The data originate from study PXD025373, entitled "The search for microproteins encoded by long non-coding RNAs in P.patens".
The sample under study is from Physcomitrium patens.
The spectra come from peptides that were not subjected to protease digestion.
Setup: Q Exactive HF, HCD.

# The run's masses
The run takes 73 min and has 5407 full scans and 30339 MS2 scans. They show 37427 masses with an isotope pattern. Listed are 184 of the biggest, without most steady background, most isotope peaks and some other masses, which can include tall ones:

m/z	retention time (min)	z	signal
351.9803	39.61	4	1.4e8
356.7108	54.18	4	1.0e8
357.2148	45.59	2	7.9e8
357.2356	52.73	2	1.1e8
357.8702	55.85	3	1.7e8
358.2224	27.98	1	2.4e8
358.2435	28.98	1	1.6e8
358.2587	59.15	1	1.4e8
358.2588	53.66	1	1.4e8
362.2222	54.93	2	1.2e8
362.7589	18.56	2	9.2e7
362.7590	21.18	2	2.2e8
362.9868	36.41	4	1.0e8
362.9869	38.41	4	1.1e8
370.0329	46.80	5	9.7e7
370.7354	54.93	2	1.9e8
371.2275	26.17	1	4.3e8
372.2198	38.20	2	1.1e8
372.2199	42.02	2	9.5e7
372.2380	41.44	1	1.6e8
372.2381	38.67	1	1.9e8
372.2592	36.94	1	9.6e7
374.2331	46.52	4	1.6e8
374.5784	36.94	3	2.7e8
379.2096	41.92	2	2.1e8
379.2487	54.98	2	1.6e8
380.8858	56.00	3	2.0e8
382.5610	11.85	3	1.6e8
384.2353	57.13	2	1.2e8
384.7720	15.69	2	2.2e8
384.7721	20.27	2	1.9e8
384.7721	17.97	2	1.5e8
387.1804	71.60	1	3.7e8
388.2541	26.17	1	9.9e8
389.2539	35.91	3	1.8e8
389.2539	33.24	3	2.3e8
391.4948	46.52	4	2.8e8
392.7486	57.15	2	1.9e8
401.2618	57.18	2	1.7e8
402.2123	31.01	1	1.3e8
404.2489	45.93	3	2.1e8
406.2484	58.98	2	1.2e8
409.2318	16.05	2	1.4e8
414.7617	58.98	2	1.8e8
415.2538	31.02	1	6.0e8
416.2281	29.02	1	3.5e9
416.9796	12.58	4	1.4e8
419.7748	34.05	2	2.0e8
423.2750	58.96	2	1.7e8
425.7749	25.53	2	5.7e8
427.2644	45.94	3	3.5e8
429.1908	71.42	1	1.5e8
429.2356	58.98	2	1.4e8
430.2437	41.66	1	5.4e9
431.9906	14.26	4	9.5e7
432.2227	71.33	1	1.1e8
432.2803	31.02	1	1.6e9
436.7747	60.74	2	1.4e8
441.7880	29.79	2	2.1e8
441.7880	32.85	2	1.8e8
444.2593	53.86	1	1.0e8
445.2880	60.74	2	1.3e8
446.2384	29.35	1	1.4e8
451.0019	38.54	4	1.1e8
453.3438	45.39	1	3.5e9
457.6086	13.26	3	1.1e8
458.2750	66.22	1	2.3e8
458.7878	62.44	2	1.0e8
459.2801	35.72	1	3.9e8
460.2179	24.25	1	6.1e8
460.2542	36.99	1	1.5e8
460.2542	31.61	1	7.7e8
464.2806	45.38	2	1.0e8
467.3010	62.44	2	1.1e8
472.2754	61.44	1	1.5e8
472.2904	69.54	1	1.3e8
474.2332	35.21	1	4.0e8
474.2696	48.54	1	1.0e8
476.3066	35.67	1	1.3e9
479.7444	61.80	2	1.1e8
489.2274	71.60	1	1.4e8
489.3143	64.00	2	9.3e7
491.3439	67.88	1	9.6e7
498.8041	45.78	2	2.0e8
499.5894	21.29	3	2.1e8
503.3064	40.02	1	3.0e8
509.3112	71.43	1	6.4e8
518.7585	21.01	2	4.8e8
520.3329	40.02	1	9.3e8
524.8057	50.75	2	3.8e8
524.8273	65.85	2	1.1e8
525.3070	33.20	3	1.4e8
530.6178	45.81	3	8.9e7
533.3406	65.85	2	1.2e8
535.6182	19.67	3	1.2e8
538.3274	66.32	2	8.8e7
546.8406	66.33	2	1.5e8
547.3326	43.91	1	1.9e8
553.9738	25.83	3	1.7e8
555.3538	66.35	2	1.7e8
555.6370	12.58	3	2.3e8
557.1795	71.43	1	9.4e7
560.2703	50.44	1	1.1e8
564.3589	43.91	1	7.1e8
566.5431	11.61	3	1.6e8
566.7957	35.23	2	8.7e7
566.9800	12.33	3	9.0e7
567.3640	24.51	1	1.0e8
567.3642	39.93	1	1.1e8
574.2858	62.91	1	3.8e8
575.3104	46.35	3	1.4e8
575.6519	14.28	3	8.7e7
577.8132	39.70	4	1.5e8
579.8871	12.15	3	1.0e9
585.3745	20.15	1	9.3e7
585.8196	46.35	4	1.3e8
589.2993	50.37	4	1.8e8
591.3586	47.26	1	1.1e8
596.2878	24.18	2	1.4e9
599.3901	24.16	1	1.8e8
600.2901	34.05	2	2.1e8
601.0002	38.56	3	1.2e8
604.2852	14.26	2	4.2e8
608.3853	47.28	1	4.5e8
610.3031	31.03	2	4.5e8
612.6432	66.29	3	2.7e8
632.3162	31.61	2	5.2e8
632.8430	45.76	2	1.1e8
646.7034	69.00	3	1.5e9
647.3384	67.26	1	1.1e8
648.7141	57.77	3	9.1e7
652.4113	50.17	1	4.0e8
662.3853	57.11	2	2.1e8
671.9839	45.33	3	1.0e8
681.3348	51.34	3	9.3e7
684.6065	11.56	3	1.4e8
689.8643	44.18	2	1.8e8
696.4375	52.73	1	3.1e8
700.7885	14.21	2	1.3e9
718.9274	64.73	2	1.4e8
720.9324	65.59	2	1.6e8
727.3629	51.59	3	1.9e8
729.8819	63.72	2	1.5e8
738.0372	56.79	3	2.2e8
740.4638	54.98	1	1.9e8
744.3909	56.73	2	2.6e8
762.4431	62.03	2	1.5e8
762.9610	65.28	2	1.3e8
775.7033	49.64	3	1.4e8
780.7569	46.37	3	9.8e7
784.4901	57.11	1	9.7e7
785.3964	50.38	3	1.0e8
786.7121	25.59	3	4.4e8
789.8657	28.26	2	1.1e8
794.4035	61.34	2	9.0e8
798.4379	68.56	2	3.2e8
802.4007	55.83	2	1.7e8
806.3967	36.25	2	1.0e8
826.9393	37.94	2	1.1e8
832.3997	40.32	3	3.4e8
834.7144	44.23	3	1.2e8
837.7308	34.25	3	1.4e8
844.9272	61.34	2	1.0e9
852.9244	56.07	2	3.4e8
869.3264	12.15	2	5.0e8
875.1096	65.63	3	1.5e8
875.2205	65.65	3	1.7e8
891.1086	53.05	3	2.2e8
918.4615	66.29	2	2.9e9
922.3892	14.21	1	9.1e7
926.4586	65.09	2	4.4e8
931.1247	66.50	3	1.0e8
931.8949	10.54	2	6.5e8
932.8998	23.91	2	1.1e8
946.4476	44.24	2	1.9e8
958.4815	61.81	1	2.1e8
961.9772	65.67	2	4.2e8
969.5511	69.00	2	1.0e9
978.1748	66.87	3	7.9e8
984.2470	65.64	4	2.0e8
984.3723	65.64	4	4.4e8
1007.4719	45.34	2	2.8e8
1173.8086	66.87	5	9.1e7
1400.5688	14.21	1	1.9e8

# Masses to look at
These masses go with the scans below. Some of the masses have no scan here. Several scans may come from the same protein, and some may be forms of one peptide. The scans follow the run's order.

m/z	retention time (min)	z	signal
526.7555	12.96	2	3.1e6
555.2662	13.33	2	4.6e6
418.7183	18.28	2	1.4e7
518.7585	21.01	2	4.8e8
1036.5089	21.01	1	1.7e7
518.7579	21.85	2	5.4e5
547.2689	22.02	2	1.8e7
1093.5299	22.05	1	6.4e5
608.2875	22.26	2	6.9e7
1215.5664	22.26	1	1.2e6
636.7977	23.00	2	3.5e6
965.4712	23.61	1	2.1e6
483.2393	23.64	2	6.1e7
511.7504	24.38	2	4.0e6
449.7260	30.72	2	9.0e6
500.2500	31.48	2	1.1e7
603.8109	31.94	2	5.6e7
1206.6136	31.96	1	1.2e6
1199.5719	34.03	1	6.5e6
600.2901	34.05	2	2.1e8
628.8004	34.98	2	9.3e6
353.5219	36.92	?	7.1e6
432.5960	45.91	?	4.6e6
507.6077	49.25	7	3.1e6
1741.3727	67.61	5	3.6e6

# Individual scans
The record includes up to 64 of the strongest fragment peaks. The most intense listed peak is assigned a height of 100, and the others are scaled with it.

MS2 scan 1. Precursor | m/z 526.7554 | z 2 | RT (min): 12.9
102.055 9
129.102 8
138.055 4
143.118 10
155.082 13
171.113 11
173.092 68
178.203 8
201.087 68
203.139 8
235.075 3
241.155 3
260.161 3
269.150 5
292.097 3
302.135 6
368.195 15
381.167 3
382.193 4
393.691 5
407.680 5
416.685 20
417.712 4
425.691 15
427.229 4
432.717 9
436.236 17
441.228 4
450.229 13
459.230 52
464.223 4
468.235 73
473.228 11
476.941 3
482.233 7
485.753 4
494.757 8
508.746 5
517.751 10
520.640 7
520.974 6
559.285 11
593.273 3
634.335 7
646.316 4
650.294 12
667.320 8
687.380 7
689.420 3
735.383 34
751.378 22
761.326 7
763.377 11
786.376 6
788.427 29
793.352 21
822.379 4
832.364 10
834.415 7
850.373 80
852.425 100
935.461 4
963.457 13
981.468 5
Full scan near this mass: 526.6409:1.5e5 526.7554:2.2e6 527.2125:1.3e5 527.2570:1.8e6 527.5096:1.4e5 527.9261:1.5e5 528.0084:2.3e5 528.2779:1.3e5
Candidate: AETTRSM[+15.9949]GLA
Posterior probability: 99%
Protein: Photosystem I iron-sulfur center (psaC, Q6YXQ2)
Identified fragments: 102.06 -> Imm-E | 143.12 -> internal GL-CO | 171.11 -> internal GL | 173.09 -> a2+ | 201.09 -> b2+ | 203.14 -> y2+ | 235.08 -> internal SM[+15.9949] | 260.16 -> y3+ | 292.10 -> internal SM[+15.9949]G | 302.14 -> b3+ | 416.69 -> b8-H2O++ | 417.71 -> y8-H2O++ | 425.69 -> b8++ | 473.23 -> b9-H2O++ | 482.23 -> b9++ | 494.76 -> prec-CH4SO++ | 517.75 -> prec-H2O++ | 559.29 -> b5+ | 646.32 -> b6+ | 687.38 -> y7-CH4SO+ | 751.38 -> y7+ | 786.38 -> b8-CH4SO+ | 788.43 -> y8-CH4SO+ | 793.35 -> b7+ | 822.38 -> a8+ | 832.36 -> b8-H2O+ | 834.42 -> y8-H2O+ | 850.37 -> b8+ | 852.43 -> y8+ | 935.46 -> a9+ | 963.46 -> b9+ | 981.47 -> y9+

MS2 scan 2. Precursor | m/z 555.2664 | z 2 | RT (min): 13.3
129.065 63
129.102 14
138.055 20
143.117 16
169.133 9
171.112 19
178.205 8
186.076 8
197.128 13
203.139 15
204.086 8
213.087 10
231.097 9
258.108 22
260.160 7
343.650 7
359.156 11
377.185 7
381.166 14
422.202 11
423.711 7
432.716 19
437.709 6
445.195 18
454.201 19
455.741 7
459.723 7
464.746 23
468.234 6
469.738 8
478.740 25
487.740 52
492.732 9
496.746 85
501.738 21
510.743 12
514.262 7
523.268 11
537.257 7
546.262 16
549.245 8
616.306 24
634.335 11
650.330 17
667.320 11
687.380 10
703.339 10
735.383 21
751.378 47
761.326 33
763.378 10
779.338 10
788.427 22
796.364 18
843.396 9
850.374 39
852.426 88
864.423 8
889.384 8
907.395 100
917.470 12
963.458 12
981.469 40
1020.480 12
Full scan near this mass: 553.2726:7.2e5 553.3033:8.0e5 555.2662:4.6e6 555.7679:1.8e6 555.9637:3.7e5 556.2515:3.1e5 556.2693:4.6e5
Against scan 1, the neutral mass is about 57.02 Da heavier. The peaks in common include scan 1's y2+, y3+, y7+, y8+ and y9+. Shifted by that mass: that scan's b2+ to 258.11 (b3+ here), b3+ to 359.16 (b4+ here), b5+ to 616.31 (b6+ here), b6+ to 703.34 (b7+ here), b7+ to 850.37 (b8+ here).
Candidate: GAETTRSM[+15.9949]GLA
Posterior probability: 99%
Protein: Photosystem I iron-sulfur center (psaC, Q6YXQ2)
Identified fragments: 129.07 -> b2+ | 143.12 -> internal GL-CO | 171.11 -> internal GL | 203.14 -> y2+ | 213.09 -> internal ET-H2O | 231.10 -> internal ET | 258.11 -> b3+ | 260.16 -> y3+ | 359.16 -> b4+ | 445.20 -> b9-H2O++ | 454.20 -> b9++ | 501.74 -> b10-H2O++ | 510.74 -> b10++ | 523.27 -> prec-CH4SO++ | 546.26 -> prec-H2O++ | 616.31 -> b6+ | 650.33 -> y6+ | 687.38 -> y7-CH4SO+ | 703.34 -> b7+ | 751.38 -> y7+ | 788.43 -> y8-CH4SO+ | 843.40 -> b9-CH4SO+ | 850.37 -> b8+ | 852.43 -> y8+ | 889.38 -> b9-H2O+ | 907.40 -> b9+ | 917.47 -> y9-CH4SO+ | 963.46 -> y9-H2O+ | 981.47 -> y9+ | 1020.48 -> b10+

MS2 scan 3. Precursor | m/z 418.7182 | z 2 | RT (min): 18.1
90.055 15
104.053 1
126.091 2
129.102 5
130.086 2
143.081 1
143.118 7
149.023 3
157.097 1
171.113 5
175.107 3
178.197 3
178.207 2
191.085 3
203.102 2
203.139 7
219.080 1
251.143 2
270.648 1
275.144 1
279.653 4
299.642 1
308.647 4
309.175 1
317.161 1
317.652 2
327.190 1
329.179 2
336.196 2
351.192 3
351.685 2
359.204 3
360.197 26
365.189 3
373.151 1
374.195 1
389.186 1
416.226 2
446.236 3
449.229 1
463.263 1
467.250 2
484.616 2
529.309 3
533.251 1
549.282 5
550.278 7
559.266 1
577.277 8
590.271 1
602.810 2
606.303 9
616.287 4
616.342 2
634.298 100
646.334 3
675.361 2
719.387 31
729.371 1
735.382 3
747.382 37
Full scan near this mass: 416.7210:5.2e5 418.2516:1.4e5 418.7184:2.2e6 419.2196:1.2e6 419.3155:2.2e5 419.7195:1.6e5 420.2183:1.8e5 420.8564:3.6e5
Compared with scan 1, the neutral mass is about 216.07 Da lighter. Recurring here: that scan's y2+. Moved by the same mass, divided by the ion's charge: scan 1's b7+ to 577.28 (b5+ here), b8+ to 634.30 (b6+ here), b8++ to 317.65 (b6++ here), b9+ to 747.38 (b7+ here), b9++ to 374.20 (b7++ here).
Candidate: TTRSMGLA
Posterior probability: 95%
Protein: Photosystem I iron-sulfur center (psaC, Q6YXQ2)
Identified fragments: 90.06 -> y1+ | 104.05 -> Imm-M | 143.12 -> internal GL-CO | 171.11 -> internal GL | 175.11 -> a2+ | 191.09 -> internal SM-CO | 203.10 -> b2+ | 203.14 -> y2+ | 219.08 -> internal SM | 308.65 -> b6-H2O++ | 317.65 -> b6++ | 359.20 -> b3+ | 365.19 -> b7-H2O++ | 374.20 -> b7++ | 389.19 -> internal SMGL | 446.24 -> b4+ | 549.28 -> a5+ | 559.27 -> b5-H2O+ | 577.28 -> b5+ | 606.30 -> a6+ | 616.29 -> b6-H2O+ | 634.30 -> b6+ | 719.39 -> a7+ | 729.37 -> b7-H2O+ | 735.38 -> y7+ | 747.38 -> b7+

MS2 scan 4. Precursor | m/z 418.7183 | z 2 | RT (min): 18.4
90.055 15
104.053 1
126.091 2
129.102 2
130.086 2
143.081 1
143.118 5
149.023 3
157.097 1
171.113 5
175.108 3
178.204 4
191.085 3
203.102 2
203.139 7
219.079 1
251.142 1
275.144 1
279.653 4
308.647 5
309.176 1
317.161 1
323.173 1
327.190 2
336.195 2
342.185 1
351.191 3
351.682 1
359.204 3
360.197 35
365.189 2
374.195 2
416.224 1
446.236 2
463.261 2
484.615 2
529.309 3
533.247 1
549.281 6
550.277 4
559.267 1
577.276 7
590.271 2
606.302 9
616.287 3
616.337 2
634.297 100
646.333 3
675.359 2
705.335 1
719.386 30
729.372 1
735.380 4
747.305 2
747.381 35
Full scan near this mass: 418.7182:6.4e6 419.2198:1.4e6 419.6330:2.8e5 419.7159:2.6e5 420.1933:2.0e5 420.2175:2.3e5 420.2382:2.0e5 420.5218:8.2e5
The same precursor as scan 3 and at about the same time. The peaks in common include scan 3's b4+, b5+, b6+, b7+, b7++, y1+, y2+ and y7+.
Candidate: TTRSMGLA
Posterior probability: 95%
Protein: Photosystem I iron-sulfur center (psaC, Q6YXQ2)
Identified fragments: 90.06 -> y1+ | 104.05 -> Imm-M | 143.12 -> internal GL-CO | 171.11 -> internal GL | 175.11 -> a2+ | 191.09 -> internal SM-CO | 203.10 -> b2+ | 203.14 -> y2+ | 219.08 -> internal SM | 308.65 -> b6-H2O++ | 359.20 -> b3+ | 365.19 -> b7-H2O++ | 374.20 -> b7++ | 446.24 -> b4+ | 549.28 -> a5+ | 559.27 -> b5-H2O+ | 577.28 -> b5+ | 606.30 -> a6+ | 616.29 -> b6-H2O+ | 634.30 -> b6+ | 719.39 -> a7+ | 729.37 -> b7-H2O+ | 735.38 -> y7+ | 747.38 -> b7+

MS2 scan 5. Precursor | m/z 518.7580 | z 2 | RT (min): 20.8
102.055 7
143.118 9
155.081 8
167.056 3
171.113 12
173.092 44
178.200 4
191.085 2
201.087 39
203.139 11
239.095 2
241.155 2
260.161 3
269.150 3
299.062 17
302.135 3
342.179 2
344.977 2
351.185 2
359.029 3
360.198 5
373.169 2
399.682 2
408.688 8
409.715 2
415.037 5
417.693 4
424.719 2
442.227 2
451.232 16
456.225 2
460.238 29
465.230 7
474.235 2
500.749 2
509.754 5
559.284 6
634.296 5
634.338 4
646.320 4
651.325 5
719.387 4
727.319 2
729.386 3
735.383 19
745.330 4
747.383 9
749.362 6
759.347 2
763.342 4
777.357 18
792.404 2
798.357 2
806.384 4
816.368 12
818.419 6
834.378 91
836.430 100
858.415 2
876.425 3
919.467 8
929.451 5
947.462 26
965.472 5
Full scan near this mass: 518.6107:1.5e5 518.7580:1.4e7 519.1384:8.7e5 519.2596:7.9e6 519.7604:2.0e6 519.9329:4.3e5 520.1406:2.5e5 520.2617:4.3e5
Relative to scan 1, the neutral mass is about 15.99 Da lighter. The peaks in common include that scan's b2+, b3+, b5+, b6+, y2+ and y3+. Shifted by that mass, divided by the ion's charge: scan 1's b7+ to 777.36, b8+ to 834.38, b8++ to 417.69, b9+ to 947.46, b9++ to 474.24.
Candidate: AETTRSMGLA
Posterior probability: 99%
Protein: Photosystem I iron-sulfur center (psaC, Q6YXQ2)
Identified fragments: 102.06 -> Imm-E | 143.12 -> internal GL-CO | 171.11 -> internal GL | 173.09 -> a2+ | 201.09 -> b2+ | 203.14 -> y2+ | 260.16 -> y3+ | 302.14 -> b3+ | 408.69 -> b8-H2O++ | 409.72 -> y8-H2O++ | 417.69 -> b8++ | 465.23 -> b9-H2O++ | 474.24 -> b9++ | 509.75 -> prec-H2O++ | 559.28 -> b5+ | 634.34 -> y6+ | 646.32 -> b6+ | 735.38 -> y7+ | 749.36 -> a7+ | 759.35 -> b7-H2O+ | 777.36 -> b7+ | 806.38 -> a8+ | 816.37 -> b8-H2O+ | 818.42 -> y8-H2O+ | 834.38 -> b8+ | 836.43 -> y8+ | 919.47 -> a9+ | 929.45 -> b9-H2O+ | 947.46 -> b9+ | 965.47 -> y9+

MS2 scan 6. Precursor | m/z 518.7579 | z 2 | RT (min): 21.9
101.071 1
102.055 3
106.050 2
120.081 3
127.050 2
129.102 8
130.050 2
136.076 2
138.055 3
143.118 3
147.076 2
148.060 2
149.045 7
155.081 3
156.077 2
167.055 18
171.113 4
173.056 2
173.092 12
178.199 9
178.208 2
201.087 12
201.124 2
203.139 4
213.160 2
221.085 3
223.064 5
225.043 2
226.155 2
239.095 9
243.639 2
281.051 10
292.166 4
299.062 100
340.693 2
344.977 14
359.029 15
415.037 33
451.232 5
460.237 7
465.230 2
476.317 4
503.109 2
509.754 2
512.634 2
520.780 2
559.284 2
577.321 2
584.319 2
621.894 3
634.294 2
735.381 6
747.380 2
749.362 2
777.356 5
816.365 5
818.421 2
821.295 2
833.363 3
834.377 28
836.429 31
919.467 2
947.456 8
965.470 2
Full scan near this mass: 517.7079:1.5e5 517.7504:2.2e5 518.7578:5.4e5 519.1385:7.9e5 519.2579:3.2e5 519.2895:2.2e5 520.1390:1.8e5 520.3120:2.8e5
The same precursor as scan 5. Shared peaks include scan 5's b5+, b7+, b8+, b9+, y2+, y7+, y8+ and y9+.
Candidate: AETTRSMGLA
Posterior probability: 99%
Protein: Photosystem I iron-sulfur center (psaC, Q6YXQ2)
Identified fragments: 102.06 -> Imm-E | 173.09 -> a2+ | 201.09 -> b2+ | 203.14 -> y2+ | 465.23 -> b9-H2O++ | 509.75 -> prec-H2O++ | 559.28 -> b5+ | 735.38 -> y7+ | 749.36 -> a7+ | 777.36 -> b7+ | 816.37 -> b8-H2O+ | 818.42 -> y8-H2O+ | 834.38 -> b8+ | 836.43 -> y8+ | 919.47 -> a9+ | 947.46 -> b9+ | 965.47 -> y9+

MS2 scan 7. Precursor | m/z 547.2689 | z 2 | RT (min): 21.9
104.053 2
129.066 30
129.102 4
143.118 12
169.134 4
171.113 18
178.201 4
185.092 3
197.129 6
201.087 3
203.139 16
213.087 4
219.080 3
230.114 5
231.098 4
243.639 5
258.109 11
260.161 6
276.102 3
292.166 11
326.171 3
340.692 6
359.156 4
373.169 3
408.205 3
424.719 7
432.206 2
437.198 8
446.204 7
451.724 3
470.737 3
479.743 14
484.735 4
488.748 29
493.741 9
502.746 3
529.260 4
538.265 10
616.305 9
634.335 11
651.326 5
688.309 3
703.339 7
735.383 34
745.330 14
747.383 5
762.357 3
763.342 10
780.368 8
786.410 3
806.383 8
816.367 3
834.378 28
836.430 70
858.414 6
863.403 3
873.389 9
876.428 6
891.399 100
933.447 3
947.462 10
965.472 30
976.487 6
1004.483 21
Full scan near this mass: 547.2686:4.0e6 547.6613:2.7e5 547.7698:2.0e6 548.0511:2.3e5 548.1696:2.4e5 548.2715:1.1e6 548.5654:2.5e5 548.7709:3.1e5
Against scan 2, this peptide measures about 15.99 Da lighter. Recurring here: scan 2's b2+, b3+, b4+, b6+, b7+, y2+ and y3+. Shifted by that mass, divided by the ion's charge: scan 2's b8+ to 834.38, b9+ to 891.40, b9++ to 446.20, b10+ to 1004.48, b10++ to 502.75.
Candidate: GAETTRSMGLA
Posterior probability: 99%
Protein: Photosystem I iron-sulfur center (psaC, Q6YXQ2)
Identified fragments: 104.05 -> Imm-M | 129.07 -> b2+ | 143.12 -> internal GL-CO | 171.11 -> internal GL | 201.09 -> internal AE | 203.14 -> y2+ | 213.09 -> internal ET-H2O | 219.08 -> internal SM | 230.11 -> a3+ | 231.10 -> internal ET | 258.11 -> b3+ | 260.16 -> y3+ | 276.10 -> internal SMG | 359.16 -> b4+ | 432.21 -> internal RSMG | 437.20 -> b9-H2O++ | 446.20 -> b9++ | 493.74 -> b10-H2O++ | 502.75 -> b10++ | 538.27 -> prec-H2O++ | 616.31 -> b6+ | 634.34 -> y6+ | 703.34 -> b7+ | 735.38 -> y7+ | 806.38 -> a8+ | 816.37 -> b8-H2O+ | 834.38 -> b8+ | 836.43 -> y8+ | 863.40 -> a9+ | 873.39 -> b9-H2O+ | 891.40 -> b9+ | 947.46 -> y9-H2O+ | 965.47 -> y9+ | 976.49 -> a10+ | 1004.48 -> b10+

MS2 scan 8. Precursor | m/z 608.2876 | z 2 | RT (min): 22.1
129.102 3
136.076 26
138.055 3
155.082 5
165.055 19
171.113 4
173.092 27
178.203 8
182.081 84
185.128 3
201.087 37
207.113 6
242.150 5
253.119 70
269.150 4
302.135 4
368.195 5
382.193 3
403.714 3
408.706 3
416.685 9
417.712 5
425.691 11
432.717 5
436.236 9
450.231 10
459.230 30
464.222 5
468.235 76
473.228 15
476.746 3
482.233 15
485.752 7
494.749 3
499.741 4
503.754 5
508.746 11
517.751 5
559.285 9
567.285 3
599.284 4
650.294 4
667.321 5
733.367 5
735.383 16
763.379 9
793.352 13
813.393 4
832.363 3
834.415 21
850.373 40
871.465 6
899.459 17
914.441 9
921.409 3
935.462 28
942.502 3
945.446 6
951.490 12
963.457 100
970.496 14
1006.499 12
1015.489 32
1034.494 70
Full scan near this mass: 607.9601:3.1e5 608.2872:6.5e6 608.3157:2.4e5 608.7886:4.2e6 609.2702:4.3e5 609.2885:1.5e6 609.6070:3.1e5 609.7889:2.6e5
Against scan 1, this peptide measures about 163.06 Da heavier. Recurring here: that scan's b2+, b3+, b5+, b7+, b8+, b8++, b9+ and b9++. Shifted by that mass: that scan's y7+ to 914.44 (y8+ here), y8+ to 1015.49 (y9+ here).
Candidate: AETTRSM[+15.9949]GLAY
Posterior probability: 99%
Protein: Photosystem I iron-sulfur center (psaC, Q6YXQ2)
Identified fragments: 136.08 -> Imm-Y | 171.11 -> internal GL | 173.09 -> a2+ | 182.08 -> y1+ | 185.13 -> internal LA | 201.09 -> b2+ | 242.15 -> internal GLA | 253.12 -> y2+ | 302.14 -> b3+ | 416.69 -> b8-H2O++ | 425.69 -> b8++ | 473.23 -> b9-H2O++ | 482.23 -> b9++ | 508.75 -> b10-H2O++ | 517.75 -> b10++ | 559.29 -> b5+ | 599.28 -> prec-H2O++ | 793.35 -> b7+ | 813.39 -> y7+ | 832.36 -> b8-H2O+ | 850.37 -> b8+ | 899.46 -> b9-CH4SO+ | 914.44 -> y8+ | 935.46 -> a9+ | 945.45 -> b9-H2O+ | 951.49 -> y9-CH4SO+ | 963.46 -> b9+ | 970.50 -> b10-CH4SO+ | 1006.50 -> a10+ | 1015.49 -> y9+ | 1034.49 -> b10+

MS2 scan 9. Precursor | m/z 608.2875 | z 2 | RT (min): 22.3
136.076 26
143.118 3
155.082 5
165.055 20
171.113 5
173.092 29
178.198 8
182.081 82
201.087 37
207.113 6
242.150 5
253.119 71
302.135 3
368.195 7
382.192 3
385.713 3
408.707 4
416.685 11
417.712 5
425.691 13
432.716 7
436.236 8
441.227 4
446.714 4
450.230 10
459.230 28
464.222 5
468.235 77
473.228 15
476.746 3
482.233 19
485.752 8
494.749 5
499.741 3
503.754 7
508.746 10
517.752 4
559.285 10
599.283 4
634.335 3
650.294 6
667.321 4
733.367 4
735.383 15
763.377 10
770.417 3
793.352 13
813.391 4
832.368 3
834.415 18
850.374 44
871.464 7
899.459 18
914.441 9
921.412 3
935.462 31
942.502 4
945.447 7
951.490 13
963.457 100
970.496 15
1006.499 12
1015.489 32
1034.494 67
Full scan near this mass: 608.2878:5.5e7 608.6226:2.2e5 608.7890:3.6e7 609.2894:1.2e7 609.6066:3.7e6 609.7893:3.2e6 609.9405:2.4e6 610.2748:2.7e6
The same precursor as scan 8 and at about the same time. Recurring here: scan 8's b9++, b10+, b10++, y1+, y2+, y7+, y8+ and y9+.
Candidate: AETTRSM[+15.9949]GLAY
Posterior probability: 99%
Protein: Photosystem I iron-sulfur center (psaC, Q6YXQ2)
Identified fragments: 136.08 -> Imm-Y | 143.12 -> internal GL-CO | 171.11 -> internal GL | 173.09 -> a2+ | 182.08 -> y1+ | 201.09 -> b2+ | 242.15 -> internal GLA | 253.12 -> y2+ | 302.14 -> b3+ | 416.69 -> b8-H2O++ | 425.69 -> b8++ | 473.23 -> b9-H2O++ | 482.23 -> b9++ | 508.75 -> b10-H2O++ | 517.75 -> b10++ | 559.29 -> b5+ | 599.28 -> prec-H2O++ | 793.35 -> b7+ | 813.39 -> y7+ | 832.37 -> b8-H2O+ | 850.37 -> b8+ | 899.46 -> b9-CH4SO+ | 914.44 -> y8+ | 935.46 -> a9+ | 945.45 -> b9-H2O+ | 951.49 -> y9-CH4SO+ | 963.46 -> b9+ | 970.50 -> b10-CH4SO+ | 1006.50 -> a10+ | 1015.49 -> y9+ | 1034.49 -> b10+

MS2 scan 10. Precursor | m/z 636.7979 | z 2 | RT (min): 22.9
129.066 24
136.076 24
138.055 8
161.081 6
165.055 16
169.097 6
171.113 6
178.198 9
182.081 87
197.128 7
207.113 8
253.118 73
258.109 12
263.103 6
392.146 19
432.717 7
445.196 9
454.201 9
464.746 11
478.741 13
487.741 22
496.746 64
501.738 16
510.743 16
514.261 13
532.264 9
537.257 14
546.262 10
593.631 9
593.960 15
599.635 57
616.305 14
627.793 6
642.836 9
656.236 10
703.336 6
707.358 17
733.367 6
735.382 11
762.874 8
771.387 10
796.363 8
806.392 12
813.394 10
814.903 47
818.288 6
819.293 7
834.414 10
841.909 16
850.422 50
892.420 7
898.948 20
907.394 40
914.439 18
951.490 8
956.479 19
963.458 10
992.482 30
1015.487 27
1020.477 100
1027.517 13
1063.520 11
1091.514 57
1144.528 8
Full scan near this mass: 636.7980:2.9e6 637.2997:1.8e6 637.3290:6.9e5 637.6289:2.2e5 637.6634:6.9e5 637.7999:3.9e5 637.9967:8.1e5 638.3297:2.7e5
Compared with scan 8, this peptide measures about 57.02 Da heavier. Shared peaks include scan 8's y1+, y2+, y7+, y8+ and y9+. Shifted by that mass, divided by the ion's charge: scan 8's b2+ to 258.11 (b3+ here), b5+ to 616.31 (b6+ here), b8+ to 907.39 (b9+ here), b8++ to 454.20 (b9++ here), b9+ to 1020.48 (b10+ here).
Candidate: GAETTRSM[+15.9949]GLAY
Posterior probability: 99%
Protein: Photosystem I iron-sulfur center (psaC, Q6YXQ2)
Identified fragments: 129.07 -> b2+ | 136.08 -> Imm-Y | 171.11 -> internal GL | 182.08 -> y1+ | 253.12 -> y2+ | 258.11 -> b3+ | 445.20 -> b9-H2O++ | 454.20 -> b9++ | 501.74 -> b10-H2O++ | 510.74 -> b10++ | 537.26 -> b11-H2O++ | 546.26 -> b11++ | 616.31 -> b6+ | 627.79 -> prec-H2O++ | 703.34 -> b7+ | 796.36 -> y7-NH3+ | 813.39 -> y7+ | 907.39 -> b9+ | 914.44 -> y8+ | 951.49 -> y9-CH4SO+ | 956.48 -> b10-CH4SO+ | 992.48 -> a10+ | 1015.49 -> y9+ | 1020.48 -> b10+ | 1027.52 -> b11-CH4SO+ | 1063.52 -> a11+ | 1091.51 -> b11+ | 1144.53 -> y10+

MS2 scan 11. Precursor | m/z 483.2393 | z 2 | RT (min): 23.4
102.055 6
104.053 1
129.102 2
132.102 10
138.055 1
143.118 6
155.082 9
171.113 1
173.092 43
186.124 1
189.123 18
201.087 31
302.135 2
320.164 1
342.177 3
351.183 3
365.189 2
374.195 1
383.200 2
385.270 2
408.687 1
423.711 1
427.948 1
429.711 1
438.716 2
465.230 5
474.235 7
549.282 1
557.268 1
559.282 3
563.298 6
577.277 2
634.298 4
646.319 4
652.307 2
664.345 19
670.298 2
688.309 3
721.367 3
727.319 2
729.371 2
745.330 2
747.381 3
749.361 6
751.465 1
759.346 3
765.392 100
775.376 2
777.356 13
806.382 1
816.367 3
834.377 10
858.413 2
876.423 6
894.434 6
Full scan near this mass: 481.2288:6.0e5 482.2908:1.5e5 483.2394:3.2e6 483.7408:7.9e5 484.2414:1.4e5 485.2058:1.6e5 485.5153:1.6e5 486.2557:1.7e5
Compared with scan 6, this peptide measures about 71.04 Da lighter. The peaks in common include scan 6's b2+, b5+, b7+ and b8+. Shifted by that mass: that scan's y2+ to 132.10 (y1+ here), y7+ to 664.35 (y6+ here), y8+ to 765.39 (y7+ here), y9+ to 894.43 (y8+ here).
Candidate: AETTRSMGL
Posterior probability: 99%
Protein: Photosystem I iron-sulfur center (psaC, Q6YXQ2)
Identified fragments: 102.06 -> Imm-E | 104.05 -> Imm-M | 132.10 -> y1+ | 171.11 -> y2-H2O+ | 173.09 -> a2+ | 189.12 -> y2+ | 201.09 -> b2+ | 302.14 -> b3+ | 320.16 -> y3+ | 374.20 -> y7-H2O++ | 383.20 -> y7++ | 408.69 -> b8-H2O++ | 438.72 -> y8-H2O++ | 474.24 -> prec-H2O++ | 559.28 -> b5+ | 563.30 -> y5+ | 646.32 -> b6+ | 664.35 -> y6+ | 747.38 -> y7-H2O+ | 749.36 -> a7+ | 759.35 -> b7-H2O+ | 765.39 -> y7+ | 777.36 -> b7+ | 806.38 -> a8+ | 816.37 -> b8-H2O+ | 834.38 -> b8+ | 876.42 -> y8-H2O+ | 894.43 -> y8+

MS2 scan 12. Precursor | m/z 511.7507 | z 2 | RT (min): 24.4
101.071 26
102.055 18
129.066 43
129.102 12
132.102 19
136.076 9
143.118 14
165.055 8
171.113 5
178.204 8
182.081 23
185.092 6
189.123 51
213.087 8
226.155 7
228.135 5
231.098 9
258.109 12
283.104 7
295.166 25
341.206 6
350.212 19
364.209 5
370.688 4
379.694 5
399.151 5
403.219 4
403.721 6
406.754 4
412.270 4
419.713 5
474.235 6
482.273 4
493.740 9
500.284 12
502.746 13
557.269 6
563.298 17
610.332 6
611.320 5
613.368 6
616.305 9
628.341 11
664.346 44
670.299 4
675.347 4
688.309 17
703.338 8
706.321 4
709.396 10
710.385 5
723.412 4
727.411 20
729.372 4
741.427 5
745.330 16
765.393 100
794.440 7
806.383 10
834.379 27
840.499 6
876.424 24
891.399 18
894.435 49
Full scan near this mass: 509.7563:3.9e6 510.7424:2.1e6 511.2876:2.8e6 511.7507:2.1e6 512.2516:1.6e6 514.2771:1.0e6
Against scan 11, this peptide measures about 57.02 Da heavier. Shared peaks include that scan's y1+, y2+, y5+, y6+, y7+ and y8+. Shifted by that mass: that scan's b2+ to 258.11 (b3+ here), b5+ to 616.31 (b6+ here), b6+ to 703.34 (b7+ here), b7+ to 834.38 (b8+ here), b8+ to 891.40 (b9+ here).
Candidate: GAETTRSMGL
Posterior probability: 99%
Protein: Photosystem I iron-sulfur center (psaC, Q6YXQ2)
Identified fragments: 101.07 -> a2+ | 102.06 -> Imm-E | 129.07 -> b2+ | 132.10 -> y1+ | 171.11 -> y2-H2O+ | 189.12 -> y2+ | 213.09 -> internal ET-H2O | 231.10 -> internal ET | 258.11 -> b3+ | 474.24 -> y9-H2O++ | 502.75 -> prec-H2O++ | 563.30 -> y5+ | 616.31 -> b6+ | 664.35 -> y6+ | 675.35 -> a7+ | 703.34 -> b7+ | 765.39 -> y7+ | 806.38 -> a8+ | 834.38 -> b8+ | 876.42 -> y8-H2O+ | 891.40 -> b9+ | 894.44 -> y8+

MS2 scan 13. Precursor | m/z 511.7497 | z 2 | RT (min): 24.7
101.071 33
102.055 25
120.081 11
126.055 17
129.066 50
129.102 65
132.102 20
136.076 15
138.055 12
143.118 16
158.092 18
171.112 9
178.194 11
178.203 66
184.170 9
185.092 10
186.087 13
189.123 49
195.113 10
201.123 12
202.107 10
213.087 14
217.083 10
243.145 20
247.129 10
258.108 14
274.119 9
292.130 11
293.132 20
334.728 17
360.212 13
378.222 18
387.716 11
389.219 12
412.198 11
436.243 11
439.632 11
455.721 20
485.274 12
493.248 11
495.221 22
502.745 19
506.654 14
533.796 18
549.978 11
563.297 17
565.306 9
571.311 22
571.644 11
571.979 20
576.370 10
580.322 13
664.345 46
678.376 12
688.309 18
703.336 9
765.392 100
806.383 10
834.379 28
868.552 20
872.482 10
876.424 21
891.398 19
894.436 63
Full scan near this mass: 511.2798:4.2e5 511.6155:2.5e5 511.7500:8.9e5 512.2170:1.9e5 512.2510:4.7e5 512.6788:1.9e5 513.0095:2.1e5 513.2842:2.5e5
Same precursor as scan 12 and at about the same time. The peaks in common include scan 12's b8+, b9+, y1+, y2+, y5+, y6+, y7+ and y8+.
Candidate: GAETTRSMGL
Posterior probability: 99%
Protein: Photosystem I iron-sulfur center (psaC, Q6YXQ2)
Identified fragments: 101.07 -> a2+ | 102.06 -> Imm-E | 129.07 -> b2+ | 132.10 -> y1+ | 171.11 -> y2-H2O+ | 189.12 -> y2+ | 258.11 -> b3+ | 502.75 -> prec-H2O++ | 563.30 -> y5+ | 664.35 -> y6+ | 703.34 -> b7+ | 765.39 -> y7+ | 806.38 -> a8+ | 834.38 -> b8+ | 876.42 -> y8-H2O+ | 891.40 -> b9+ | 894.44 -> y8+

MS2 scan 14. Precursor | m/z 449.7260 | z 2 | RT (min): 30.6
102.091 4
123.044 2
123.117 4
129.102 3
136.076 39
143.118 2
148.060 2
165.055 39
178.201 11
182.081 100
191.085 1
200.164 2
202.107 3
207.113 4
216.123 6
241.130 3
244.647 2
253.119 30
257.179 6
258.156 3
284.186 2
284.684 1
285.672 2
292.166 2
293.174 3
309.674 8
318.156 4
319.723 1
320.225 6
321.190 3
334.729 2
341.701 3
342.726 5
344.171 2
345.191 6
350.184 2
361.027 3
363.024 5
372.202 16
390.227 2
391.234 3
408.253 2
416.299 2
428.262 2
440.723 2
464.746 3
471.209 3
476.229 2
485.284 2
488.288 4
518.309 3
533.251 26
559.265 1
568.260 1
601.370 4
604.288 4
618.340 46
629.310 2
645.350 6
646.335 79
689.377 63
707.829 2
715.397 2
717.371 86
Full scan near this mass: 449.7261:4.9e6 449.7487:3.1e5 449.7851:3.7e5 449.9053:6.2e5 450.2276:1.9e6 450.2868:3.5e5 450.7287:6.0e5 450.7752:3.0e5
Compared with scan 9, the neutral mass is about 317.12 Da lighter. Recurring here: that scan's y1+ and y2+. Moved by the same mass: that scan's b7+ to 476.23 (b4+ here), b8+ to 533.25 (b5+ here), b9+ to 646.34 (b6+ here), b10+ to 717.37 (b7+ here).
Candidate: TRSMGLAY
Posterior probability: 95%
Protein: Photosystem I iron-sulfur center (psaC, Q6YXQ2)
Identified fragments: 136.08 -> Imm-Y | 182.08 -> y1+ | 241.13 -> b2-NH3+ | 253.12 -> y2+ | 258.16 -> b2+ | 345.19 -> b3+ | 350.18 -> b7-H2O++ | 440.72 -> prec-H2O++ | 476.23 -> b4+ | 533.25 -> b5+ | 618.34 -> a6+ | 629.31 -> b6-NH3+ | 646.34 -> b6+ | 689.38 -> a7+ | 717.37 -> b7+

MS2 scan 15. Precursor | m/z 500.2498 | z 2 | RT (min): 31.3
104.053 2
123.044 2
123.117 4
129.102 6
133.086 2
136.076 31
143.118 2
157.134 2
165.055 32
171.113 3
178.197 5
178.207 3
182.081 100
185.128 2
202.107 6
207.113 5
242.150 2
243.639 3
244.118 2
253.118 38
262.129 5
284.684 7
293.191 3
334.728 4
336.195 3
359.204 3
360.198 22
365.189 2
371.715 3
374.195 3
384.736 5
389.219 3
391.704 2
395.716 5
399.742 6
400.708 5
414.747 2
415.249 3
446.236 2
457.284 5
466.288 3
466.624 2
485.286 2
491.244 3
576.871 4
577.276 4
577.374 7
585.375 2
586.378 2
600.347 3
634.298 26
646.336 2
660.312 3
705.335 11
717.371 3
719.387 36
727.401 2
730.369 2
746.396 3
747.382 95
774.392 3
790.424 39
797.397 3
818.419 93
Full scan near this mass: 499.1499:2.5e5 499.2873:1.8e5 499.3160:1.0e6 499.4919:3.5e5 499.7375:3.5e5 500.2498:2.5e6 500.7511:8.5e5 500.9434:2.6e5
Against scan 14, this peptide measures about 101.05 Da heavier. The peaks in common include scan 14's y1+ and y2+. Moved by the same mass: that scan's b2+ to 359.20 (b3+ here), b3+ to 446.24 (b4+ here), b4+ to 577.28 (b5+ here), b5+ to 634.30 (b6+ here), b6+ to 747.38 (b7+ here).
Candidate: TTRSMGLAY
Posterior probability: 95%
Protein: Photosystem I iron-sulfur center (psaC, Q6YXQ2)
Identified fragments: 104.05 -> Imm-M | 136.08 -> Imm-Y | 143.12 -> internal GL-CO | 157.13 -> internal LA-CO | 171.11 -> internal GL | 182.08 -> y1+ | 185.13 -> internal LA | 242.15 -> internal GLA | 253.12 -> y2+ | 359.20 -> b3+ | 365.19 -> b7-H2O++ | 374.20 -> b7++ | 400.71 -> b8-H2O++ | 446.24 -> b4+ | 491.24 -> prec-H2O++ | 577.28 -> b5+ | 634.30 -> b6+ | 719.39 -> a7+ | 747.38 -> b7+ | 790.42 -> a8+ | 797.40 -> y7+ | 818.42 -> b8+

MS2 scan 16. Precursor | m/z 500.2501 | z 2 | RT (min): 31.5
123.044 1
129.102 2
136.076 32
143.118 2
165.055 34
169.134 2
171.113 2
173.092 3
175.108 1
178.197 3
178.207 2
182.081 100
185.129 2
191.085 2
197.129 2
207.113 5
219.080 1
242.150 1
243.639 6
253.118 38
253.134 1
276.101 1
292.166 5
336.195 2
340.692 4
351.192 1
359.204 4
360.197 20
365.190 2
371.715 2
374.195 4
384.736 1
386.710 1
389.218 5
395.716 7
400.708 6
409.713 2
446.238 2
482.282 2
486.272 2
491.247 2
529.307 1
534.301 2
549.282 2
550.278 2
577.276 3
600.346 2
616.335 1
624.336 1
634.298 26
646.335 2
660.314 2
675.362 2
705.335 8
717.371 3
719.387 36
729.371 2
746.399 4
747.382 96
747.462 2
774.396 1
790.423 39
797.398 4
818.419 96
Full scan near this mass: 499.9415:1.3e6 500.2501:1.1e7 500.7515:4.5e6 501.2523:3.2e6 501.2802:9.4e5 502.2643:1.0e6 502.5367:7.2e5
Same precursor as scan 15 and at about the same time. Shared peaks include scan 15's b5+, b6+, b7+, b7++, b8+, y1+, y2+ and y7+.
Candidate: TTRSMGLAY
Posterior probability: 95%
Protein: Photosystem I iron-sulfur center (psaC, Q6YXQ2)
Identified fragments: 136.08 -> Imm-Y | 143.12 -> internal GL-CO | 171.11 -> internal GL | 175.11 -> a2+ | 182.08 -> y1+ | 185.13 -> internal LA | 191.09 -> internal SM-CO | 219.08 -> internal SM | 242.15 -> internal GLA | 253.12 -> y2+ | 276.10 -> internal SMG | 359.20 -> b3+ | 365.19 -> b7-H2O++ | 374.20 -> b7++ | 400.71 -> b8-H2O++ | 409.71 -> b8++ | 446.24 -> b4+ | 491.25 -> prec-H2O++ | 549.28 -> a5+ | 577.28 -> b5+ | 634.30 -> b6+ | 719.39 -> a7+ | 729.37 -> b7-H2O+ | 747.38 -> b7+ | 790.42 -> a8+ | 797.40 -> y7+ | 818.42 -> b8+
Apparently also in the isolation window: PPPPPPPPPPPQPVS [z=3] - 292.17 -> b3+ | 389.22 -> b4+ | 486.27 -> b5+ | 624.34 -> y6+

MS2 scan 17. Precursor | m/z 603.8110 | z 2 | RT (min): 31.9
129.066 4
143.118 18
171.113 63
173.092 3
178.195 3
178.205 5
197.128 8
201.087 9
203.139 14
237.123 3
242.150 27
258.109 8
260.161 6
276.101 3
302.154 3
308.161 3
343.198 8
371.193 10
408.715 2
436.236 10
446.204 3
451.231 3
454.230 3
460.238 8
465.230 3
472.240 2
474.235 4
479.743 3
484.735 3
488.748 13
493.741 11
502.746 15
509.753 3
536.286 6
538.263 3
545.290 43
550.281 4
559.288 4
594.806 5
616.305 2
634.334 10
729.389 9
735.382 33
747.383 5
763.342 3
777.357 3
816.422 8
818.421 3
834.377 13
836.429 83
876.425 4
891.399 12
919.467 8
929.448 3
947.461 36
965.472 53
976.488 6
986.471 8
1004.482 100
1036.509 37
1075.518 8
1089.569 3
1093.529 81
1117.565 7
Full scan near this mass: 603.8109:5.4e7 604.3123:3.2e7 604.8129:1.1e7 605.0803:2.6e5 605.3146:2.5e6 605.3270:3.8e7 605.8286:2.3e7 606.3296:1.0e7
Against scan 7, the neutral mass is about 113.08 Da heavier. Recurring here: scan 7's y2+, y3+, y6+, y7+, y8+ and y9+. Moved by the same mass: that scan's b2+ to 242.15 (b3+ here), b3+ to 371.19 (b4+ here), b4+ to 472.24 (b5+ here), b6+ to 729.39 (b7+ here), b7+ to 816.42 (b8+ here).
Candidate: LGAETTRSMGLA
Posterior probability: 99%
Protein: Photosystem I iron-sulfur center (psaC, Q6YXQ2)
Identified fragments: 129.07 -> internal GA | 143.12 -> a2+ | 171.11 -> b2+ | 173.09 -> internal AE-CO | 201.09 -> internal AE | 203.14 -> y2+ | 242.15 -> b3+ | 258.11 -> internal GAE | 260.16 -> y3+ | 276.10 -> internal SMG | 302.15 -> internal MGL | 343.20 -> a4+ | 371.19 -> b4+ | 408.72 -> b8++ | 454.23 -> b5-H2O+ | 465.23 -> b9-H2O++ | 472.24 -> b5+ | 474.24 -> b9++ | 493.74 -> b10-H2O++ | 502.75 -> b10++ | 509.75 -> y10-H2O++ | 538.26 -> y11-H2O++ | 550.28 -> b11-H2O++ | 559.29 -> b11++ | 594.81 -> prec-H2O++ | 634.33 -> y6+ | 729.39 -> b7+ | 735.38 -> y7+ | 816.42 -> b8+ | 818.42 -> y8-H2O+ | 836.43 -> y8+ | 919.47 -> a9+ | 929.45 -> b9-H2O+ | 947.46 -> b9+ | 965.47 -> y9+ | 976.49 -> a10+ | 986.47 -> b10-H2O+ | 1004.48 -> b10+ | 1036.51 -> y10+ | 1075.52 -> y11-H2O+ | 1089.57 -> a11+ | 1093.53 -> y11+ | 1117.57 -> b11+

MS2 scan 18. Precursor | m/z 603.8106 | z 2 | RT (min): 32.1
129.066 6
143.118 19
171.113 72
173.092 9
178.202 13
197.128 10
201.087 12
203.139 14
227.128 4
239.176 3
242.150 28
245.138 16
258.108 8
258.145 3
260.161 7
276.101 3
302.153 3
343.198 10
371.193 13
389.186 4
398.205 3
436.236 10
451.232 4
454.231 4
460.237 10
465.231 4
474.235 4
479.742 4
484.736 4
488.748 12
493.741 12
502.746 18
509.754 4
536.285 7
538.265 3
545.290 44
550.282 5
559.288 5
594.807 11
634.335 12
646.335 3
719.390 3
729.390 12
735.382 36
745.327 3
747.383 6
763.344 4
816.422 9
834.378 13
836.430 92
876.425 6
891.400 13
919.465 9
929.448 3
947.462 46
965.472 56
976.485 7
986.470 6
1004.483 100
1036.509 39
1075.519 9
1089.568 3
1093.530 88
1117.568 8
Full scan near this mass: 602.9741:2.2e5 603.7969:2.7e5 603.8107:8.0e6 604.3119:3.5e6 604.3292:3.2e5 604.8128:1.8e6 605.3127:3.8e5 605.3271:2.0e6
Same precursor as scan 17 and at about the same time. Recurring here: that scan's y2+, y3+, y6+, y7+, y8+, y9+, y10+ and y11+.
Candidate: LGAETTRSMGLA
Posterior probability: 99%
Protein: Photosystem I iron-sulfur center (psaC, Q6YXQ2)
Identified fragments: 129.07 -> internal GA | 143.12 -> a2+ | 171.11 -> b2+ | 173.09 -> internal AE-CO | 201.09 -> internal AE | 203.14 -> y2+ | 242.15 -> b3+ | 258.11 -> internal GAE | 260.16 -> y3+ | 276.10 -> internal SMG | 302.15 -> internal MGL | 343.20 -> a4+ | 371.19 -> b4+ | 389.19 -> internal SMGL | 454.23 -> b5-H2O+ | 465.23 -> b9-H2O++ | 474.24 -> b9++ | 493.74 -> b10-H2O++ | 502.75 -> b10++ | 509.75 -> y10-H2O++ | 538.27 -> y11-H2O++ | 550.28 -> b11-H2O++ | 559.29 -> b11++ | 594.81 -> prec-H2O++ | 634.34 -> y6+ | 729.39 -> b7+ | 735.38 -> y7+ | 816.42 -> b8+ | 836.43 -> y8+ | 919.47 -> a9+ | 929.45 -> b9-H2O+ | 947.46 -> b9+ | 965.47 -> y9+ | 976.49 -> a10+ | 986.47 -> b10-H2O+ | 1004.48 -> b10+ | 1036.51 -> y10+ | 1075.52 -> y11-H2O+ | 1089.57 -> a11+ | 1093.53 -> y11+ | 1117.57 -> b11+

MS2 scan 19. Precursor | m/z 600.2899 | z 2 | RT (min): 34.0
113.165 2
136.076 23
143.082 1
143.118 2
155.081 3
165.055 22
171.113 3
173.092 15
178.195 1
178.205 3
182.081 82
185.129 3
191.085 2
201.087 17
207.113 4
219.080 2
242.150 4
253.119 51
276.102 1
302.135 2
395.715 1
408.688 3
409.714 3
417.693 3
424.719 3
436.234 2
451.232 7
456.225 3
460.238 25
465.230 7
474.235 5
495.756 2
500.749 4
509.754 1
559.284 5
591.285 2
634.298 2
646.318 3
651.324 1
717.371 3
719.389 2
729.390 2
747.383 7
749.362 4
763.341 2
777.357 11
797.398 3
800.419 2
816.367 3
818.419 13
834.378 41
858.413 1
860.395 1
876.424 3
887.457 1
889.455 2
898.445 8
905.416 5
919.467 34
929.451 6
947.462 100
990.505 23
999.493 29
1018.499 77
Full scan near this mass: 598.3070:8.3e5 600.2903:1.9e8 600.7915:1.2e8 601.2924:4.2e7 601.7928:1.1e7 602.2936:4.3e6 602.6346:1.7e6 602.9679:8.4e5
Compared with scan 9, the neutral mass is about 16.00 Da lighter. Recurring here: scan 9's b2+, b3+, b5+, y1+ and y2+. Moved by the same mass, divided by the ion's charge: scan 9's b7+ to 777.36, b8+ to 834.38, b8++ to 417.69, b9+ to 947.46, b9++ to 474.24.
Candidate: AETTRSMGLAY
Posterior probability: 99%
Protein: Photosystem I iron-sulfur center (psaC, Q6YXQ2)
Identified fragments: 136.08 -> Imm-Y | 143.12 -> internal GL-CO | 171.11 -> internal GL | 173.09 -> a2+ | 182.08 -> y1+ | 185.13 -> internal LA | 191.09 -> internal SM-CO | 201.09 -> b2+ | 219.08 -> internal SM | 242.15 -> internal GLA | 253.12 -> y2+ | 276.10 -> internal SMG | 302.14 -> b3+ | 408.69 -> b8-H2O++ | 417.69 -> b8++ | 465.23 -> b9-H2O++ | 474.24 -> b9++ | 500.75 -> b10-H2O++ | 509.75 -> b10++ | 559.28 -> b5+ | 591.29 -> prec-H2O++ | 646.32 -> b6+ | 749.36 -> a7+ | 777.36 -> b7+ | 797.40 -> y7+ | 816.37 -> b8-H2O+ | 834.38 -> b8+ | 898.45 -> y8+ | 919.47 -> a9+ | 929.45 -> b9-H2O+ | 947.46 -> b9+ | 990.51 -> a10+ | 999.49 -> y9+ | 1018.50 -> b10+

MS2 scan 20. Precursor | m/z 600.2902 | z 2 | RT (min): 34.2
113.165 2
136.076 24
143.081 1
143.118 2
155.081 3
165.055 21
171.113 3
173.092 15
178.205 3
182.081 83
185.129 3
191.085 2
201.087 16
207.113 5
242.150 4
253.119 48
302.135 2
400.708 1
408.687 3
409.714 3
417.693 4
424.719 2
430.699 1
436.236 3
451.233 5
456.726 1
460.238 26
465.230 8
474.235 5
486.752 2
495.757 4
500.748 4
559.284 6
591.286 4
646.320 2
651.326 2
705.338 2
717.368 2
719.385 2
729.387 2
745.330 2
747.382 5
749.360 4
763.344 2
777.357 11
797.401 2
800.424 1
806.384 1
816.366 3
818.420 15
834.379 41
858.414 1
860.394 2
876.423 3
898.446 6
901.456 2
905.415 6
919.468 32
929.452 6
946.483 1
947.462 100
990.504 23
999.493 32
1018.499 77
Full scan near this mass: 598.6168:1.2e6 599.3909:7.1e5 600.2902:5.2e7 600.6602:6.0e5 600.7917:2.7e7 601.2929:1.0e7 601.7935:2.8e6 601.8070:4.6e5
The same precursor as scan 19 and at about the same time. The peaks in common include that scan's b9+, b9++, b10+, y1+, y2+, y7+, y8+ and y9+.
Candidate: AETTRSMGLAY
Posterior probability: 99%
Protein: Photosystem I iron-sulfur center (psaC, Q6YXQ2)
Identified fragments: 136.08 -> Imm-Y | 143.12 -> internal GL-CO | 171.11 -> internal GL | 173.09 -> a2+ | 182.08 -> y1+ | 185.13 -> internal LA | 201.09 -> b2+ | 242.15 -> internal GLA | 253.12 -> y2+ | 302.14 -> b3+ | 408.69 -> b8-H2O++ | 417.69 -> b8++ | 465.23 -> b9-H2O++ | 474.24 -> b9++ | 500.75 -> b10-H2O++ | 559.28 -> b5+ | 591.29 -> prec-H2O++ | 646.32 -> b6+ | 749.36 -> a7+ | 777.36 -> b7+ | 797.40 -> y7+ | 806.38 -> a8+ | 816.37 -> b8-H2O+ | 834.38 -> b8+ | 898.45 -> y8+ | 919.47 -> a9+ | 929.45 -> b9-H2O+ | 947.46 -> b9+ | 990.50 -> a10+ | 999.49 -> y9+ | 1018.50 -> b10+

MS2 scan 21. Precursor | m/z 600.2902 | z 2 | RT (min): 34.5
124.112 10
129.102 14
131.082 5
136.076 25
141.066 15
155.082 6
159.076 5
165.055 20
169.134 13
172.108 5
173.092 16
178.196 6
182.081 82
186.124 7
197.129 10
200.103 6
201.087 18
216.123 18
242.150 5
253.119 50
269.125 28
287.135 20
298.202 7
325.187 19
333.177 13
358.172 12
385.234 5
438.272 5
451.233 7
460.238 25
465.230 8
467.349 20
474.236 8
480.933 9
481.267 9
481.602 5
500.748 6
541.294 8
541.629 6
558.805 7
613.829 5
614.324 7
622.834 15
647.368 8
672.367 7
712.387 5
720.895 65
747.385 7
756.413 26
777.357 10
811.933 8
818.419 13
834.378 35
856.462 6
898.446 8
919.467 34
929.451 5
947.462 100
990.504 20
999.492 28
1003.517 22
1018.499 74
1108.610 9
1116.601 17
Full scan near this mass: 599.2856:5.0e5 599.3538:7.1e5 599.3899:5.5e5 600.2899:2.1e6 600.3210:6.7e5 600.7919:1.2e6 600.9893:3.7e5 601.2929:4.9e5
Same precursor as scan 20 and at about the same time. Recurring here: that scan's b8+, b9+, b9++, b10+, y1+, y2+, y8+ and y9+.
Candidate: AETTRSMGLAY
Posterior probability: 95%
Protein: Photosystem I iron-sulfur center (psaC, Q6YXQ2)
Identified fragments: 136.08 -> Imm-Y | 173.09 -> a2+ | 182.08 -> y1+ | 201.09 -> b2+ | 242.15 -> internal GLA | 253.12 -> y2+ | 465.23 -> b9-H2O++ | 474.24 -> b9++ | 500.75 -> b10-H2O++ | 777.36 -> b7+ | 834.38 -> b8+ | 898.45 -> y8+ | 919.47 -> a9+ | 929.45 -> b9-H2O+ | 947.46 -> b9+ | 990.50 -> a10+ | 999.49 -> y9+ | 1018.50 -> b10+
Apparently also in the isolation window: GTQAPVQLGSLRAADGKE [z=3] - 159.08 -> b2+ | 287.14 -> b3+ | 333.18 -> y3+ | 358.17 -> b4+ | 1003.52 -> y10+ | 1116.60 -> y11+

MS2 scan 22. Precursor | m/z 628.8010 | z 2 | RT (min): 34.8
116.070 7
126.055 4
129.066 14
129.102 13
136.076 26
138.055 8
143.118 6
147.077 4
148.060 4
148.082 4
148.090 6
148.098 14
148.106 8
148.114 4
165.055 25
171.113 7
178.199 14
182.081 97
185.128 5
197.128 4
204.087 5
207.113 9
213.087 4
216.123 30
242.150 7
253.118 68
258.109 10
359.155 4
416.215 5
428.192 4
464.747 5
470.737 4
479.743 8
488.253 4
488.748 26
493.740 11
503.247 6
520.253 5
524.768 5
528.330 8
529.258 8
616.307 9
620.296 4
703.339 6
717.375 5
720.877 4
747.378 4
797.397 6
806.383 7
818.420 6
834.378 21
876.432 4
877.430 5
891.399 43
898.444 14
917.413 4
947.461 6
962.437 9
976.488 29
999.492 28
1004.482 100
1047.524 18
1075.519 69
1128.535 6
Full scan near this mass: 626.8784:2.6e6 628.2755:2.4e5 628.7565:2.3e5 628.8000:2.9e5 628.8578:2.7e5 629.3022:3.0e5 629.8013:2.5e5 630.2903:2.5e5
Against scan 10, this peptide measures about 15.99 Da lighter. The peaks in common include scan 10's b2+, b3+, b6+, b7+, y1+ and y2+. Shifted by that mass: scan 10's b9+ to 891.40, b10+ to 1004.48, b11+ to 1075.52, y7+ to 797.40, y8+ to 898.44.
Candidate: GAETTRSMGLAY
Posterior probability: 99%
Protein: Photosystem I iron-sulfur center (psaC, Q6YXQ2)
Identified fragments: 129.07 -> b2+ | 136.08 -> Imm-Y | 143.12 -> internal GL-CO | 171.11 -> internal GL | 182.08 -> y1+ | 185.13 -> internal LA | 242.15 -> internal GLA | 253.12 -> y2+ | 258.11 -> b3+ | 359.16 -> b4+ | 493.74 -> b10-H2O++ | 529.26 -> b11-H2O++ | 616.31 -> b6+ | 703.34 -> b7+ | 797.40 -> y7+ | 806.38 -> a8+ | 834.38 -> b8+ | 891.40 -> b9+ | 898.44 -> y8+ | 976.49 -> a10+ | 999.49 -> y9+ | 1004.48 -> b10+ | 1047.52 -> a11+ | 1075.52 -> b11+ | 1128.54 -> y10+

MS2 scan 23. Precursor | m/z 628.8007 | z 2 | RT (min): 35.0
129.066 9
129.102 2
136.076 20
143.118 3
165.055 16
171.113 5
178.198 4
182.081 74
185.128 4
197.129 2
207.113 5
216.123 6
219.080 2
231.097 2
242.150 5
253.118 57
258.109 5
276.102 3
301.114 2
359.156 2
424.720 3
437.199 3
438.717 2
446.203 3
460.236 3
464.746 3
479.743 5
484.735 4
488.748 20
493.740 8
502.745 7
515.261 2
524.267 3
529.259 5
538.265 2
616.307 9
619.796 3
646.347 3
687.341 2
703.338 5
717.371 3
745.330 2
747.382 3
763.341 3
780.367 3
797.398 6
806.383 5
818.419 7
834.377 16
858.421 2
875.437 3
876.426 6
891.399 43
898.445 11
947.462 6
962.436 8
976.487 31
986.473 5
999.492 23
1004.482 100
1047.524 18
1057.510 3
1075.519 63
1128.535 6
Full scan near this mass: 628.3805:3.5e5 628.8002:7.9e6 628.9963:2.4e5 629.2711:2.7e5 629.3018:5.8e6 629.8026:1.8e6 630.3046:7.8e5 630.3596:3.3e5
The same precursor as scan 22 and at about the same time. The peaks in common include scan 22's b10+, b11+, y1+, y2+, y7+, y8+, y9+ and y10+.
Candidate: GAETTRSMGLAY
Posterior probability: 99%
Protein: Photosystem I iron-sulfur center (psaC, Q6YXQ2)
Identified fragments: 129.07 -> b2+ | 136.08 -> Imm-Y | 143.12 -> internal GL-CO | 171.11 -> internal GL | 182.08 -> y1+ | 185.13 -> internal LA | 219.08 -> internal SM | 231.10 -> internal ET | 242.15 -> internal GLA | 253.12 -> y2+ | 258.11 -> b3+ | 276.10 -> internal SMG | 359.16 -> b4+ | 437.20 -> b9-H2O++ | 446.20 -> b9++ | 493.74 -> b10-H2O++ | 502.75 -> b10++ | 529.26 -> b11-H2O++ | 538.27 -> b11++ | 616.31 -> b6+ | 619.80 -> prec-H2O++ | 703.34 -> b7+ | 780.37 -> y7-NH3+ | 797.40 -> y7+ | 806.38 -> a8+ | 834.38 -> b8+ | 891.40 -> b9+ | 898.45 -> y8+ | 976.49 -> a10+ | 986.47 -> b10-H2O+ | 999.49 -> y9+ | 1004.48 -> b10+ | 1047.52 -> a11+ | 1057.51 -> b11-H2O+ | 1075.52 -> b11+ | 1128.54 -> y10+

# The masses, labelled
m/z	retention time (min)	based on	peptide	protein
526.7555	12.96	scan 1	AETTRSM[+15.9949]GLA	psaC
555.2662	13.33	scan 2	GAETTRSM[+15.9949]GLA	psaC
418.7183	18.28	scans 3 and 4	TTRSMGLA	psaC
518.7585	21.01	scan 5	AETTRSMGLA	psaC
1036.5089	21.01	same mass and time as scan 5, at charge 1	AETTRSMGLA	psaC
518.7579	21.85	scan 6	AETTRSMGLA	psaC
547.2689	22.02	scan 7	GAETTRSMGLA	psaC
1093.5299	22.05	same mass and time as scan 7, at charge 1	GAETTRSMGLA	psaC
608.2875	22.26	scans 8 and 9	AETTRSM[+15.9949]GLAY	psaC
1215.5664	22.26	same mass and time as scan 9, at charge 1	AETTRSM[+15.9949]GLAY	psaC
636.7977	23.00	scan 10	GAETTRSM[+15.9949]GLAY	psaC
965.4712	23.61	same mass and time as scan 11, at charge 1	AETTRSMGL	psaC
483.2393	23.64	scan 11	AETTRSMGL	psaC
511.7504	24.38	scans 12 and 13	GAETTRSMGL	psaC
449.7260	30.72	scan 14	TRSMGLAY	psaC
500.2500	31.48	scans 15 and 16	TTRSMGLAY	psaC
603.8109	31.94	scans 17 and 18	LGAETTRSMGLA	psaC
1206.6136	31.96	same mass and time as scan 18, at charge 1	LGAETTRSMGLA	psaC
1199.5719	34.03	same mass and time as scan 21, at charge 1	AETTRSMGLAY	psaC
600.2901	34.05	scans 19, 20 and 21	AETTRSMGLAY	psaC
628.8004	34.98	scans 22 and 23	GAETTRSMGLAY	psaC
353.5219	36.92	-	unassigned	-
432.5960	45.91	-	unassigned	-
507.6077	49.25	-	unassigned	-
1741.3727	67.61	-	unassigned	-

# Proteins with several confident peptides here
- Scans 1, 2, 3, 4, 5, 6, 7, 8, 9, 10, 11, 12, 13, 14, 15, 16, 17, 18, 19, 20, 21, 22 and 23: 10 peptides of Photosystem I iron-sulfur center (psaC, Q6YXQ2). These scans cover residues 69-81 of its 81 residues.